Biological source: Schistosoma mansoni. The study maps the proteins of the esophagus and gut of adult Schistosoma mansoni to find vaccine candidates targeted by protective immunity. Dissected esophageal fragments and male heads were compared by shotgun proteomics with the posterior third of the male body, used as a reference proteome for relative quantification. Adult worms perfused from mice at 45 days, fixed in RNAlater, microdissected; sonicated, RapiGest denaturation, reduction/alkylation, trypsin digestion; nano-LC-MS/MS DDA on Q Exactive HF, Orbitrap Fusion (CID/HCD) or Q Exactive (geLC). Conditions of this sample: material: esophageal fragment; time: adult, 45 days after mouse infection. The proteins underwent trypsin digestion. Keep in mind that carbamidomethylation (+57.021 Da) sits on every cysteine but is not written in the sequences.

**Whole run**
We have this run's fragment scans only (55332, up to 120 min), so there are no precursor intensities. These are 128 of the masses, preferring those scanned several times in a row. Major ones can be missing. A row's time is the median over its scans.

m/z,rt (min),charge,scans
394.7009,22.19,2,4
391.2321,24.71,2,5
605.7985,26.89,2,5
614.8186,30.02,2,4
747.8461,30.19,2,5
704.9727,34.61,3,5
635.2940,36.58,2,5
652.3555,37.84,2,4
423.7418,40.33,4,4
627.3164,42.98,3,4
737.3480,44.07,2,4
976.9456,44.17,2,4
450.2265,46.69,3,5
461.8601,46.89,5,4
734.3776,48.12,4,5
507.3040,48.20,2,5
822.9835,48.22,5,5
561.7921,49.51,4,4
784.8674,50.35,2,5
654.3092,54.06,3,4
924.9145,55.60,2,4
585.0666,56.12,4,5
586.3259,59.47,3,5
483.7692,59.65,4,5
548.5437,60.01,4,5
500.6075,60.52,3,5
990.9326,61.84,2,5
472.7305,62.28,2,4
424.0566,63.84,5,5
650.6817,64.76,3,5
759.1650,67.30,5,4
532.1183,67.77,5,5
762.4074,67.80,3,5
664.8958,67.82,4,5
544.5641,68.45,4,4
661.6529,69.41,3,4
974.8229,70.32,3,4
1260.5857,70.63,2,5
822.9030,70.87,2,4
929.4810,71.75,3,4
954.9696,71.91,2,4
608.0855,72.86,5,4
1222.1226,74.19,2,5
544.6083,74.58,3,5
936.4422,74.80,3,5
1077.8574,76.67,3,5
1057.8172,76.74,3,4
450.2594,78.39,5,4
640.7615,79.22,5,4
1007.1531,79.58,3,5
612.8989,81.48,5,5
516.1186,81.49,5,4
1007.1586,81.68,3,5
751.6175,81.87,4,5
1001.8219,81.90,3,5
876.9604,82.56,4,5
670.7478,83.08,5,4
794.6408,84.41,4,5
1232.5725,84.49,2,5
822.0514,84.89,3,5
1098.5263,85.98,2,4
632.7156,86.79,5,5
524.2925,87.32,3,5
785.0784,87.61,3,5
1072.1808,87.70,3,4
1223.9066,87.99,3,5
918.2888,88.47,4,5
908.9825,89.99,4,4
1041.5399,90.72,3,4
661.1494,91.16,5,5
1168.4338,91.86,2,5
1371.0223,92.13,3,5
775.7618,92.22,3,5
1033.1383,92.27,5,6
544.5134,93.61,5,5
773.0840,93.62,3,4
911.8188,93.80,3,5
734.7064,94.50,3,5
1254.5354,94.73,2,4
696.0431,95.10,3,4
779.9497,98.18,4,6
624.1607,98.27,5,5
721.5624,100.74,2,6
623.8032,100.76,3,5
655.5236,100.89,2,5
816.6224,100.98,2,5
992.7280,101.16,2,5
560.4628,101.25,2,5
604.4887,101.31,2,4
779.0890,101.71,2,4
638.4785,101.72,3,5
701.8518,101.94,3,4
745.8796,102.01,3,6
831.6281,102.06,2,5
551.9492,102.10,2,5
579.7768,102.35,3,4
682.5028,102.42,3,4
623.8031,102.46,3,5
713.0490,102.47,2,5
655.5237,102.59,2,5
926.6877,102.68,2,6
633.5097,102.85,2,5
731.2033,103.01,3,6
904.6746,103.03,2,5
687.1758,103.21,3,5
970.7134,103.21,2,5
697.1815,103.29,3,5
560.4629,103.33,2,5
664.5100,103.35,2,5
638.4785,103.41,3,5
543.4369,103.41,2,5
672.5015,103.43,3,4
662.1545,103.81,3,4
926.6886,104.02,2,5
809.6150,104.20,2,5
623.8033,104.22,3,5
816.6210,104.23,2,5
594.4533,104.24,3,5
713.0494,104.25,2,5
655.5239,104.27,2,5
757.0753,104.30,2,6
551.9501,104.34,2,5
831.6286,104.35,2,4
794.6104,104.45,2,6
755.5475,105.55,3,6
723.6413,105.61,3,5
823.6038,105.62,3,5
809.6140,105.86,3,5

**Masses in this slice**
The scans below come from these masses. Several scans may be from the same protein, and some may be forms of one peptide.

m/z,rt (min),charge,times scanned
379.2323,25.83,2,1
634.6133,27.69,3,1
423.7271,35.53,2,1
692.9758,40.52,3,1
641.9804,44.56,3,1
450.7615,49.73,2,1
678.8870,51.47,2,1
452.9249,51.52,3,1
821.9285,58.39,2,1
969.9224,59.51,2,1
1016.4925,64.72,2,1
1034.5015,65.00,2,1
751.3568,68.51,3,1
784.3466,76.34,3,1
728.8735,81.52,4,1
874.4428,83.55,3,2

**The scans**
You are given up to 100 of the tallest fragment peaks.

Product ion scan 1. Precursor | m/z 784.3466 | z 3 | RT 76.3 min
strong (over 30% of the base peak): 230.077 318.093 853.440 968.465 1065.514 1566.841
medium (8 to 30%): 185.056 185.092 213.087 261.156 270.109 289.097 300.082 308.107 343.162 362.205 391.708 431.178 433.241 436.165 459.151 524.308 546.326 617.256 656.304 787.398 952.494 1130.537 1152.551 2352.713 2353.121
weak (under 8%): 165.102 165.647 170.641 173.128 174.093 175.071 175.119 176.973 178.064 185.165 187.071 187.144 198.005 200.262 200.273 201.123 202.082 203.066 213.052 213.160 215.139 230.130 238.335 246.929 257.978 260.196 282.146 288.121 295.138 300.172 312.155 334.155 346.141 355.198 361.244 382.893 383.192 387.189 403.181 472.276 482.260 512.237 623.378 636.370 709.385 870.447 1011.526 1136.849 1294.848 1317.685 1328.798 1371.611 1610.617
First choice: DSDLWFCQFSPDGSYLATGGK (0.99)
Protein: Putative wd-repeat protein (A0A3Q0KRS2)
Interpreted peaks:
1065.514  y_11
318.093  b_3
853.440  y_9
968.465  y_10
300.082  b_3-H2O
289.097  internal-CQ
546.326  y_6
1152.551  y_12
185.056  b_2-H2O
617.256  b_5
362.205  y_4
431.178  b_4
433.241  y_5
436.165  internal-FCQ
270.109  internal-PDG
213.087  internal-PD
261.156  y_3
308.107  internal-FC
185.092  internal-SP
403.181  a_4
175.071  a_2
709.385  y_7
355.198  y_7++
203.066  b_2
300.172  internal-LW
334.155  internal-WF

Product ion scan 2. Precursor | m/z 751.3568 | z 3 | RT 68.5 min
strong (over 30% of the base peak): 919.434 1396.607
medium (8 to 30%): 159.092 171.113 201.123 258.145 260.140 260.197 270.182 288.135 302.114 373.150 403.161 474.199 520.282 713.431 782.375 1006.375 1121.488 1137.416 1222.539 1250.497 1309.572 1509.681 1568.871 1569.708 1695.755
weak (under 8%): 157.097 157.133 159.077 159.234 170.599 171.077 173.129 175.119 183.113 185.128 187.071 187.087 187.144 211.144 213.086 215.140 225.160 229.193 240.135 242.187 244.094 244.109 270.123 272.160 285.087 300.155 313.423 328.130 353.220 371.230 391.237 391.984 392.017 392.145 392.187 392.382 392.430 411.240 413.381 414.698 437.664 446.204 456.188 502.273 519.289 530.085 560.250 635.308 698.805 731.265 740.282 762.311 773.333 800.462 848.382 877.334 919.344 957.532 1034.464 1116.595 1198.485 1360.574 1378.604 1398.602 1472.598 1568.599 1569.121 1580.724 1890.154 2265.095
First choice: IGVTWDAISSTSDHFDEMLK (0.99)
Protein: Proline--tRNA ligase (A0A3Q0KMZ1)
Interpreted peaks:
1396.607  y_12
919.434  y_7
1309.572  y_11
171.113  b_2
1121.488  y_9
159.092  imm. W
403.161  internal-TWD
373.150  internal-WDA
1509.681  y_13
1222.539  y_10
288.135  internal-TW
260.140  internal-TW-CO
474.199  internal-TWDA
201.123  internal-VT
302.114  internal-WD
258.145  internal-GVT
782.375  y_6
270.182  b_3
520.282  y_4
260.197  y_2
1695.755  y_15
635.308  y_5
240.135  internal-GVT-H2O
187.071  internal-DA
371.230  b_4
1378.604  y_12-H2O
157.133  internal-AI-CO
353.220  b_4-H2O
1580.724  y_14
173.129  internal-VT-CO
391.237  y_3
1034.464  y_8
698.805  y_12++
270.123  internal-TW-H2O
185.128  internal-AI
300.155  internal-DAI
848.382  y_15++
183.113  internal-VT-H2O
159.077  internal-DA-CO
392.145  internal-FDE
502.273  y_4-H2O
242.187  a_3
157.097  internal-GV
Likely co-fragmented peptide: TLGSSMLFNSVTSQSPLLTNR/3 at m/z 751.72, with y_1 175.119, b_2 215.140, b_3 272.160, y_6 713.431, y_7 800.462, y_10 1116.595

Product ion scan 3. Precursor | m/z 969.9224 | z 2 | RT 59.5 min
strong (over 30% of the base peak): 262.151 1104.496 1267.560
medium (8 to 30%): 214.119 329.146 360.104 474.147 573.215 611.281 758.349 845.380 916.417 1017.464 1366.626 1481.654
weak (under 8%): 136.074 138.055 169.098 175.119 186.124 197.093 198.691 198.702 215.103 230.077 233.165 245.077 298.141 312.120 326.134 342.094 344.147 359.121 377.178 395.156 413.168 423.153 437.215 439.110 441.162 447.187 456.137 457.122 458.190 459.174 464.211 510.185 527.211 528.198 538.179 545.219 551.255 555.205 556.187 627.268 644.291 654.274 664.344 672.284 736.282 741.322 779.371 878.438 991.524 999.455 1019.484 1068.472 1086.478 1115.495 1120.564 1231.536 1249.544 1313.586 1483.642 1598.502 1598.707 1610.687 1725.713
First choice: VNDEDVYSTASFFSDSR (0.99)
Protein: Putative wd-repeat protein (A0A3Q0KRS2)
Interpreted peaks:
1267.560  y_11
1104.496  y_10
262.151  y_2
1017.464  y_9
1366.626  y_12
916.417  y_8
845.380  y_7
474.147  internal-NDED
573.215  b_5
1481.654  y_13
329.146  b_3
758.349  y_6
360.104  internal-DED
611.281  y_5
214.119  b_2
1249.544  y_11-H2O
1725.713  y_15
230.077  internal-ND
556.187  b_5-NH3
359.121  internal-NDE
245.077  internal-DE
464.211  y_4
175.119  y_1
555.205  b_5-H2O
136.074  imm. Y
1610.687  y_14
459.174  internal-DEDV
342.094  internal-DED-H2O
344.147  internal-EDV
1086.478  y_10-H2O
447.187  y_4-NH3
458.190  b_4
197.093  b_2-NH3
545.219  a_5
215.103  internal-DV
999.455  y_9-H2O
672.284  b_6
326.134  internal-EDV-H2O
644.291  a_6
312.120  b_3-NH3
441.162  b_4-NH3
377.178  y_3
654.274  b_6-H2O
186.124  a_2

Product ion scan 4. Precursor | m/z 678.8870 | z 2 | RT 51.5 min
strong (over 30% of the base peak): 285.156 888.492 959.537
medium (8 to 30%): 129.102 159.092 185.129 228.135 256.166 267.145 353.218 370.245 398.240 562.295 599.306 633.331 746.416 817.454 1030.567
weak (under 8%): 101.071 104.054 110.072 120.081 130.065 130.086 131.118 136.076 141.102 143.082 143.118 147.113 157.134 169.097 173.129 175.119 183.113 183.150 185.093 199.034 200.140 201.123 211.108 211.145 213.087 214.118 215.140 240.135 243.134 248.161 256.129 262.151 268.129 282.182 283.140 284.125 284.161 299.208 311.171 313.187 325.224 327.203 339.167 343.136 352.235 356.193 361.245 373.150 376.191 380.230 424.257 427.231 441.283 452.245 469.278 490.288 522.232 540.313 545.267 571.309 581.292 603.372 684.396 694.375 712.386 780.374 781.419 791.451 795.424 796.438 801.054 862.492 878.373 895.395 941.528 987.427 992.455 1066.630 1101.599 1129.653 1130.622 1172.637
First choice: ALAAAAAALASVNSR (0.99)
Protein: Putative wd-repeat protein (A0A3Q0KRS2)
Interpreted peaks:
285.156  internal-AAAA
888.492  y_9
817.454  y_8
633.331  y_6
1030.567  y_11
746.416  y_7
256.166  b_3
562.295  y_5
185.129  b_2
370.245  a_5
398.240  b_5
214.118  internal-VN
469.278  b_6
327.203  b_4
157.134  a_2
540.313  b_7
1101.599  y_12
143.082  internal-AA
175.119  y_1
299.208  a_4
1172.637  y_13
380.230  b_5-H2O
376.191  y_3
441.283  a_6
545.267  y_5-NH3
262.151  y_2

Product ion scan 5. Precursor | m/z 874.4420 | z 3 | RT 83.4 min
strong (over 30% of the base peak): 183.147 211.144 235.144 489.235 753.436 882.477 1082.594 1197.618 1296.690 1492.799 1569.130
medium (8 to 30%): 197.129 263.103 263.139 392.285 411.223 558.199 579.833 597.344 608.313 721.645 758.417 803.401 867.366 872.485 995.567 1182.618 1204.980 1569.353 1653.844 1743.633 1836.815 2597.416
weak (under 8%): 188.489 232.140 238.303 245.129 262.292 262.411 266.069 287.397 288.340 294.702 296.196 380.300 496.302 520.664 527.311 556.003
First choice: VYPLYDFACPVVDSIEGVTHALR (0.90)
Protein: Proline--tRNA ligase (A0A3Q0KMZ1)
Interpreted peaks:
1492.799  y_14
1197.618  y_11
882.477  y_8
753.436  y_7
1082.594  y_10
211.144  internal-PL
489.235  internal-PLYD
1296.690  y_12
235.144  a_2
597.344  y_5
197.129  internal-PV
411.223  internal-PVVD
263.139  b_2
995.567  y_9
263.103  internal-DF
496.302  y_4
296.196  internal-PVV
245.129  b_2-H2O

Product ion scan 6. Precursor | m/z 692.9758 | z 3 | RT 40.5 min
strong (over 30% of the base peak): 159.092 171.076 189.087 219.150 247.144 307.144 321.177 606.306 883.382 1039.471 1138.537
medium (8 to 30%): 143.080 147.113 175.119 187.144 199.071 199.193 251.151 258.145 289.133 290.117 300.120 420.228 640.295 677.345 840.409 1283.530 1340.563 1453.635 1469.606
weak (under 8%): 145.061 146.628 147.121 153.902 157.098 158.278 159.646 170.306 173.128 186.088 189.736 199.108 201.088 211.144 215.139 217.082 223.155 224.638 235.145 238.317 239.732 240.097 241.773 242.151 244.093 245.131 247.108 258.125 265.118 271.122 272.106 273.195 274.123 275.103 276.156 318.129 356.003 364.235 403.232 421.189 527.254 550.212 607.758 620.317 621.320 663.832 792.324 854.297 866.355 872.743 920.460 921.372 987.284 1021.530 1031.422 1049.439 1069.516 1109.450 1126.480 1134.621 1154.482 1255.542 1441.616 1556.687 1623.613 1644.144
First choice: TSEYNDRNEQYAWICK (0.99)
Protein: Proline--tRNA ligase (A0A3Q0KMZ1)
Interpreted peaks:
307.144  y_2
159.092  imm. W
189.087  b_2
171.076  b_2-H2O
606.306  y_4
420.228  y_3
147.113  y_1
677.345  y_5
840.409  y_6
300.120  b_3-H2O
289.133  y_2-H2O
290.117  y_2-NH3
1109.450  b_9
421.189  internal-YAW
318.129  b_3

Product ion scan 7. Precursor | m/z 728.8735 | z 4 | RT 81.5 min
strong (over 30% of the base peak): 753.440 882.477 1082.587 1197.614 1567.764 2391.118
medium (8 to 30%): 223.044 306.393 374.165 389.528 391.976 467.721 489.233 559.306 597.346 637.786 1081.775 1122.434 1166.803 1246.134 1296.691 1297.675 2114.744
Against scan 5, this peptide measures about 291.16 Da heavier. Recurring here: scan 5's y_5, y_7, y_8, y_10, y_11 and y_12.
First choice: YKVYPLYDFACPVVDSIEGVTHALR (0.90)
Protein: Proline--tRNA ligase (A0A3Q0KMZ1)
Interpreted peaks:
1197.614  y_11
753.440  y_7
1082.587  y_10
882.477  y_8
1296.691  y_12
597.346  y_5
489.233  internal-PLYD

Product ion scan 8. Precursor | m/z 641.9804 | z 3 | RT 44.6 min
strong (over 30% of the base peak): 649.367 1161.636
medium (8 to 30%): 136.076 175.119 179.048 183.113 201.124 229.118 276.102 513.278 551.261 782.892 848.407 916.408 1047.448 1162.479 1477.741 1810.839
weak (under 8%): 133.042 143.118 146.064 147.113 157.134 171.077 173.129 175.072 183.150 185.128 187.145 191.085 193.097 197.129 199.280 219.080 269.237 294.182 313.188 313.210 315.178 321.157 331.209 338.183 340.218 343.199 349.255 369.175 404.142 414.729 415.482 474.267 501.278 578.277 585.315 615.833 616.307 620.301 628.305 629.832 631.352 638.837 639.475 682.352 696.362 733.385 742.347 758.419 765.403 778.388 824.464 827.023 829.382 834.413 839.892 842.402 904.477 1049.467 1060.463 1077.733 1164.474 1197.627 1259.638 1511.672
First choice: IDMSSNN[+0.9840]GALRDPTIYR (0.98)
Protein: Proline--tRNA ligase (A0A3Q0KMZ1)
Interpreted peaks:
649.367  y_5
1161.636  y_10
229.118  b_2
175.119  y_1
201.124  a_2
1810.839  y_16
848.407  y_15++
136.076  imm. Y
782.892  y_14++
1477.741  y_13
219.080  internal-MS
321.157  y_2-NH3
191.085  internal-MS-CO
1259.638  y_11-NH3
638.837  y_11++
157.134  internal-AL-CO
338.183  y_2
629.832  y_11-H2O++
631.352  y_5-H2O
839.892  y_15-NH3++
175.072  internal-SS
404.142  internal-SSNN[+0.9840]
185.128  internal-AL

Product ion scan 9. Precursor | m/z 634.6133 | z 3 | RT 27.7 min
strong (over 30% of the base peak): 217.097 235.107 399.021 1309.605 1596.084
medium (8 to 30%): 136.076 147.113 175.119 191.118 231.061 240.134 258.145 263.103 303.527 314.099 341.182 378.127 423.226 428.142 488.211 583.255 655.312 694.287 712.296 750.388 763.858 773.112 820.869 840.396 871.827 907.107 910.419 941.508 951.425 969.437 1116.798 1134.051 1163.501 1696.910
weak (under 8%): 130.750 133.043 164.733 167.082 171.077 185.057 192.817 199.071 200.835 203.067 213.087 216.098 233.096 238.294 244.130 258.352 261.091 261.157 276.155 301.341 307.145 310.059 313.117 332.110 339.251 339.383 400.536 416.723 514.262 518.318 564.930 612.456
First choice: FDDTNPDKEKECFEK (0.99)
Protein: Proline--tRNA ligase (A0A3Q0KMZ1)
Interpreted peaks:
1309.605  y_10
235.107  a_2
147.113  y_1
969.437  y_7
583.255  y_4
655.312  y_10++
263.103  b_2
840.396  y_6
712.296  y_5
341.182  internal-PDK
423.226  y_3
258.145  y_2-H2O
314.099  internal-DDT-H2O
951.425  y_7-H2O
378.127  b_3
694.287  y_5-H2O
332.110  internal-DDT
276.155  y_2
133.043  imm. C(cam)

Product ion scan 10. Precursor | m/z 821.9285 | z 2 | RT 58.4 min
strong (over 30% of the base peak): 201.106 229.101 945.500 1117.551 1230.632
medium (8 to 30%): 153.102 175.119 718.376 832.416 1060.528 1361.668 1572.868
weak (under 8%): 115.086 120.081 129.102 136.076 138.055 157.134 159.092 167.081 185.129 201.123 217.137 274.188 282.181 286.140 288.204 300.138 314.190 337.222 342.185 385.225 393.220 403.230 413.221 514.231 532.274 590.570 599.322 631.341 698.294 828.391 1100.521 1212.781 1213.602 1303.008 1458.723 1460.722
First choice: LAPMIGDLNSVEEVR (0.99)
Protein: Putative wd-repeat protein (A0A3Q0KRS2)
Interpreted peaks:
1117.551  y_10
1230.632  y_11
229.101  internal-PM
201.106  internal-PM-CO
945.500  y_8
1361.668  y_12
832.416  y_7
1060.528  y_9
718.376  y_6
175.119  y_1
274.188  y_2
342.185  internal-PMI
514.231  internal-PMIGD
403.230  y_3
631.341  y_5
282.181  b_3
532.274  y_4
157.134  a_2
1100.521  y_10-NH3
1213.602  y_11-NH3
1458.723  y_13
185.129  b_2
385.225  a_4
413.221  b_4
286.140  internal-IGD
300.138  internal-APM

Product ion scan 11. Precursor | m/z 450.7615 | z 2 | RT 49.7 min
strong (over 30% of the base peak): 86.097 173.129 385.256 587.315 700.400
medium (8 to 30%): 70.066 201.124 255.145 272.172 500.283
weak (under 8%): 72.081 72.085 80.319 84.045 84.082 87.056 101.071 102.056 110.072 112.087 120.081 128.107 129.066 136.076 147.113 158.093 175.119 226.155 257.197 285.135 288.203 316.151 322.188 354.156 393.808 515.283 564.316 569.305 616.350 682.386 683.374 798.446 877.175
First choice: SILSDLPR (0.99)
Protein: Proline--tRNA ligase (A0A3Q0KMZ1)
Interpreted peaks:
173.129  a_2
700.400  y_6
86.097  imm. L/I
587.315  y_5
385.256  y_3
201.124  b_2
70.066  imm. P
255.145  y_2-NH3
500.283  y_4
272.172  y_2
175.119  y_1
682.386  y_6-H2O
316.151  internal-LSD
158.093  y_1-NH3
683.374  y_6-NH3
569.305  y_5-H2O
112.087  imm. R-NH3

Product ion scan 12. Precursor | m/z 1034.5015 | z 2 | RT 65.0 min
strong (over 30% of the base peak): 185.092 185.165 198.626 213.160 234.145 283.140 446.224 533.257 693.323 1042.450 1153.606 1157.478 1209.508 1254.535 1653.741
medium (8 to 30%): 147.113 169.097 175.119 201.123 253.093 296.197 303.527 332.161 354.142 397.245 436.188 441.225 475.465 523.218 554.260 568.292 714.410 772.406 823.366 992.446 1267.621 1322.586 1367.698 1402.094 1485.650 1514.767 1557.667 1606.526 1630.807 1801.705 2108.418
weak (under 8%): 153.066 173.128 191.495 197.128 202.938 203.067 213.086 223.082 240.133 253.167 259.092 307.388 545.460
First choice: VLTTPAYIGCLCWSPDSK (0.99)
Protein: Putative wd-repeat protein (A0A3Q0KRS2)
Interpreted peaks:
1209.508  y_10
185.165  a_2
446.224  y_4
213.160  b_2
533.257  y_5
1653.741  y_14
234.145  y_2
332.161  internal-PAY
1322.586  y_11
296.197  b_3-H2O
1485.650  y_12
397.245  b_4-H2O
992.446  y_8
147.113  y_1
Likely co-fragmented peptide: SDVPGQWVGEIEECTCPNGYEGLSCEK/3 at m/z 1034.11, with b_2 203.067, y_3 436.188, y_4 523.218, y_6 693.323, y_9 1042.450

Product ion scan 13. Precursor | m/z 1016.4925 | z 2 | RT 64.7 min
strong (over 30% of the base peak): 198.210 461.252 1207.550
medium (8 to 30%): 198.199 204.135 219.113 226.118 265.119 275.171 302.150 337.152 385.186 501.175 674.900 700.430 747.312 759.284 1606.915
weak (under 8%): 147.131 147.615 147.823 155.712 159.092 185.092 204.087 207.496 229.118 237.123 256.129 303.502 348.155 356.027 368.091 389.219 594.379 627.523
First choice: FATTYLQPQCDFVWAGK (0.90)
Protein: Proline--tRNA ligase (A0A3Q0KMZ1)
Interpreted peaks:
1207.550  y_10
461.252  y_4
747.312  internal-PQCDFV
275.171  y_3
501.175  internal-PQCD
265.119  internal-TY
226.118  internal-QP
204.135  y_2
219.113  b_2
302.150  b_3-H2O
159.092  imm. W
237.123  internal-TY-CO

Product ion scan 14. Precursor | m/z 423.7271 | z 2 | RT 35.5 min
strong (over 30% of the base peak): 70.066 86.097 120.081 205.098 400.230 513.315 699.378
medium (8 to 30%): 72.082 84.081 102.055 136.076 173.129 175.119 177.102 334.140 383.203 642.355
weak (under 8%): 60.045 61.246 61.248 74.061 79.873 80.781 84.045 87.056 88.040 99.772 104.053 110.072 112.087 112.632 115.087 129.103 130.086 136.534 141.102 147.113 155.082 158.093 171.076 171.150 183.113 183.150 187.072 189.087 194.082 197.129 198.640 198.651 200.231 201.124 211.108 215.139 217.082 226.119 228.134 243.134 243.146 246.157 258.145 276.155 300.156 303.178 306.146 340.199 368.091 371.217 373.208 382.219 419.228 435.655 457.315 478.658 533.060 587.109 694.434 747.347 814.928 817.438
First choice: FGELPGAR (0.99)
Protein: Proline--tRNA ligase (A0A3Q0KMZ1)
Interpreted peaks:
120.081  imm. F
400.230  y_4
86.097  imm. L/I
70.066  imm. P
205.098  b_2
699.378  y_7
513.315  y_5
334.140  b_3
383.203  y_4-NH3
642.355  y_6
102.055  imm. E
175.119  y_1
177.102  a_2
226.119  internal-PGA
84.045  imm. E-H2O
187.072  internal-GE
306.146  a_3
303.178  y_3
246.157  y_2
243.134  internal-EL
382.219  y_4-H2O
155.082  internal-PG
215.139  internal-EL-CO
112.087  imm. R-NH3
300.156  internal-GEL
158.093  y_1-NH3

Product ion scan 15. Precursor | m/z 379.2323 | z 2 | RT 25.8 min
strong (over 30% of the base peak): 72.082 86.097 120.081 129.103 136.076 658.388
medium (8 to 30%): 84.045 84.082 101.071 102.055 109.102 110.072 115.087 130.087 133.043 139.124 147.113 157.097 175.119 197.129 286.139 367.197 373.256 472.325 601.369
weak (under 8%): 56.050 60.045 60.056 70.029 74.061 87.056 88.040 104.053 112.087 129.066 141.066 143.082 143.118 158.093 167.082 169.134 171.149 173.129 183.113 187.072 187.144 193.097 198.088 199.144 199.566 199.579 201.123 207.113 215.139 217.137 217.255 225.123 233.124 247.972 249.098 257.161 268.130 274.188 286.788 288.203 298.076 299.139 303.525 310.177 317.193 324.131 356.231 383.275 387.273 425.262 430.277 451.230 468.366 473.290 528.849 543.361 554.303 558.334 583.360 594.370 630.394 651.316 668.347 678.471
First choice: VGEVVVR (0.99)
Protein: Proline--tRNA ligase (A0A3Q0KMZ1)
Interpreted peaks:
72.082  imm. V
658.388  y_6
129.103  a_2
175.119  y_1
472.325  y_4
84.045  imm. E-H2O
601.369  y_5
157.097  b_2
373.256  y_3
102.055  imm. E
367.197  b_4-H2O
286.139  b_3
274.188  y_2
257.161  y_2-NH3
158.093  y_1-NH3
583.360  y_5-H2O
112.087  imm. R-NH3
356.231  y_3-NH3
268.130  b_3-H2O

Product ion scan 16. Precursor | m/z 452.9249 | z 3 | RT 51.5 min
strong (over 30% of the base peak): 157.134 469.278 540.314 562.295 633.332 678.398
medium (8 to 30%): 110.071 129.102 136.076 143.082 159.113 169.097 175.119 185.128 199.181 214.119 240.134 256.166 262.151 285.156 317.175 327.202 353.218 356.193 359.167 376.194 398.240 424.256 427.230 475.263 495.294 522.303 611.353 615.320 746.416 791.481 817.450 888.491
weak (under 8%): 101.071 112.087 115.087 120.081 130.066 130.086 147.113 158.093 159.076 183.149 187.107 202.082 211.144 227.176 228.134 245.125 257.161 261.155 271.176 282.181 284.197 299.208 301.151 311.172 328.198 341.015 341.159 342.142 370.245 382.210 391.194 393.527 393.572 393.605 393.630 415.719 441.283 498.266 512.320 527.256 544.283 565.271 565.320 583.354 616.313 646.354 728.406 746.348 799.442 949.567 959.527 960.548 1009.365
The same neutral mass as scan 4, in a different charge state and at about the same time. Recurring here: that scan's y_1, y_2, y_3, y_5, y_6, y_7, y_8 and y_9.
First choice: ALAAAAAALASVNSR (0.99)
Protein: Putative wd-repeat protein (A0A3Q0KRS2)
Interpreted peaks:
633.332  y_6
562.295  y_5
157.134  a_2
469.278  b_6
540.314  b_7
746.416  y_7
285.156  internal-AAAA
214.119  internal-VN
185.128  b_2
817.450  y_8
376.194  y_3
143.082  internal-AA
888.491  y_9
475.263  y_4
175.119  y_1
398.240  b_5
256.166  b_3
611.353  b_8
359.167  y_3-NH3
615.320  y_6-H2O
169.097  internal-SV-H2O
327.202  b_4
159.113  internal-SV-CO
522.303  b_7-H2O
262.151  y_2
115.087  internal-AA-CO
441.283  a_6
728.406  y_7-H2O
158.093  y_1-NH3
959.527  y_10
112.087  imm. R-NH3
799.442  y_8-H2O
299.208  a_4
245.125  y_2-NH3
544.283  y_5-H2O
370.245  a_5
512.320  a_7
187.107  internal-SV
202.082  internal-NS
159.076  internal-AS
301.151  internal-SVN
583.354  a_8

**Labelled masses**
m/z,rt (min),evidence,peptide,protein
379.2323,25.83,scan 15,VGEVVVR,Proline--tRNA ligase (A0A3Q0KMZ1)
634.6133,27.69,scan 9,FDDTNPDKEKECFEK,Proline--tRNA ligase (A0A3Q0KMZ1)
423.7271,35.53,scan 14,FGELPGAR,Proline--tRNA ligase (A0A3Q0KMZ1)
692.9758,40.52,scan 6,TSEYNDRNEQYAWICK,Proline--tRNA ligase (A0A3Q0KMZ1)
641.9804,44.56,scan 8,IDMSSNN[+0.9840]GALRDPTIYR,Proline--tRNA ligase (A0A3Q0KMZ1)
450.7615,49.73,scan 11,SILSDLPR,Proline--tRNA ligase (A0A3Q0KMZ1)
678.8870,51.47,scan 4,ALAAAAAALASVNSR,Putative wd-repeat protein (A0A3Q0KRS2)
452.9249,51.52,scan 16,ALAAAAAALASVNSR,Putative wd-repeat protein (A0A3Q0KRS2)
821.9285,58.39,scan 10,LAPMIGDLNSVEEVR,Putative wd-repeat protein (A0A3Q0KRS2)
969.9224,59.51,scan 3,VNDEDVYSTASFFSDSR,Putative wd-repeat protein (A0A3Q0KRS2)
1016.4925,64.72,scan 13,FATTYLQPQCDFVWAGK,Proline--tRNA ligase (A0A3Q0KMZ1)
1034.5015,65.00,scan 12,VLTTPAYIGCLCWSPDSK,Putative wd-repeat protein (A0A3Q0KRS2)
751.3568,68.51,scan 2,IGVTWDAISSTSDHFDEMLK,Proline--tRNA ligase (A0A3Q0KMZ1)
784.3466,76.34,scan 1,DSDLWFCQFSPDGSYLATGGK,Putative wd-repeat protein (A0A3Q0KRS2)
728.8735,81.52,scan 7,YKVYPLYDFACPVVDSIEGVTHALR,Proline--tRNA ligase (A0A3Q0KMZ1)
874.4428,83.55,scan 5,VYPLYDFACPVVDSIEGVTHALR,Proline--tRNA ligase (A0A3Q0KMZ1)

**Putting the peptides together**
- Scans 1, 3, 4, 10, 12 and 16: 5 peptides of Putative wd-repeat protein (A0A3Q0KRS2). These scans cover residues 93-107, 254-274, 295-312, 341-357 and 771-785 of its 1023 residues.
- Scans 2, 5, 6, 7, 8, 9, 11, 13, 14 and 15: 10 peptides of Proline--tRNA ligase (A0A3Q0KMZ1). These scans cover residues 45-61, 171-185, 220-262, 326-342 and 355-395 of its 1346 residues.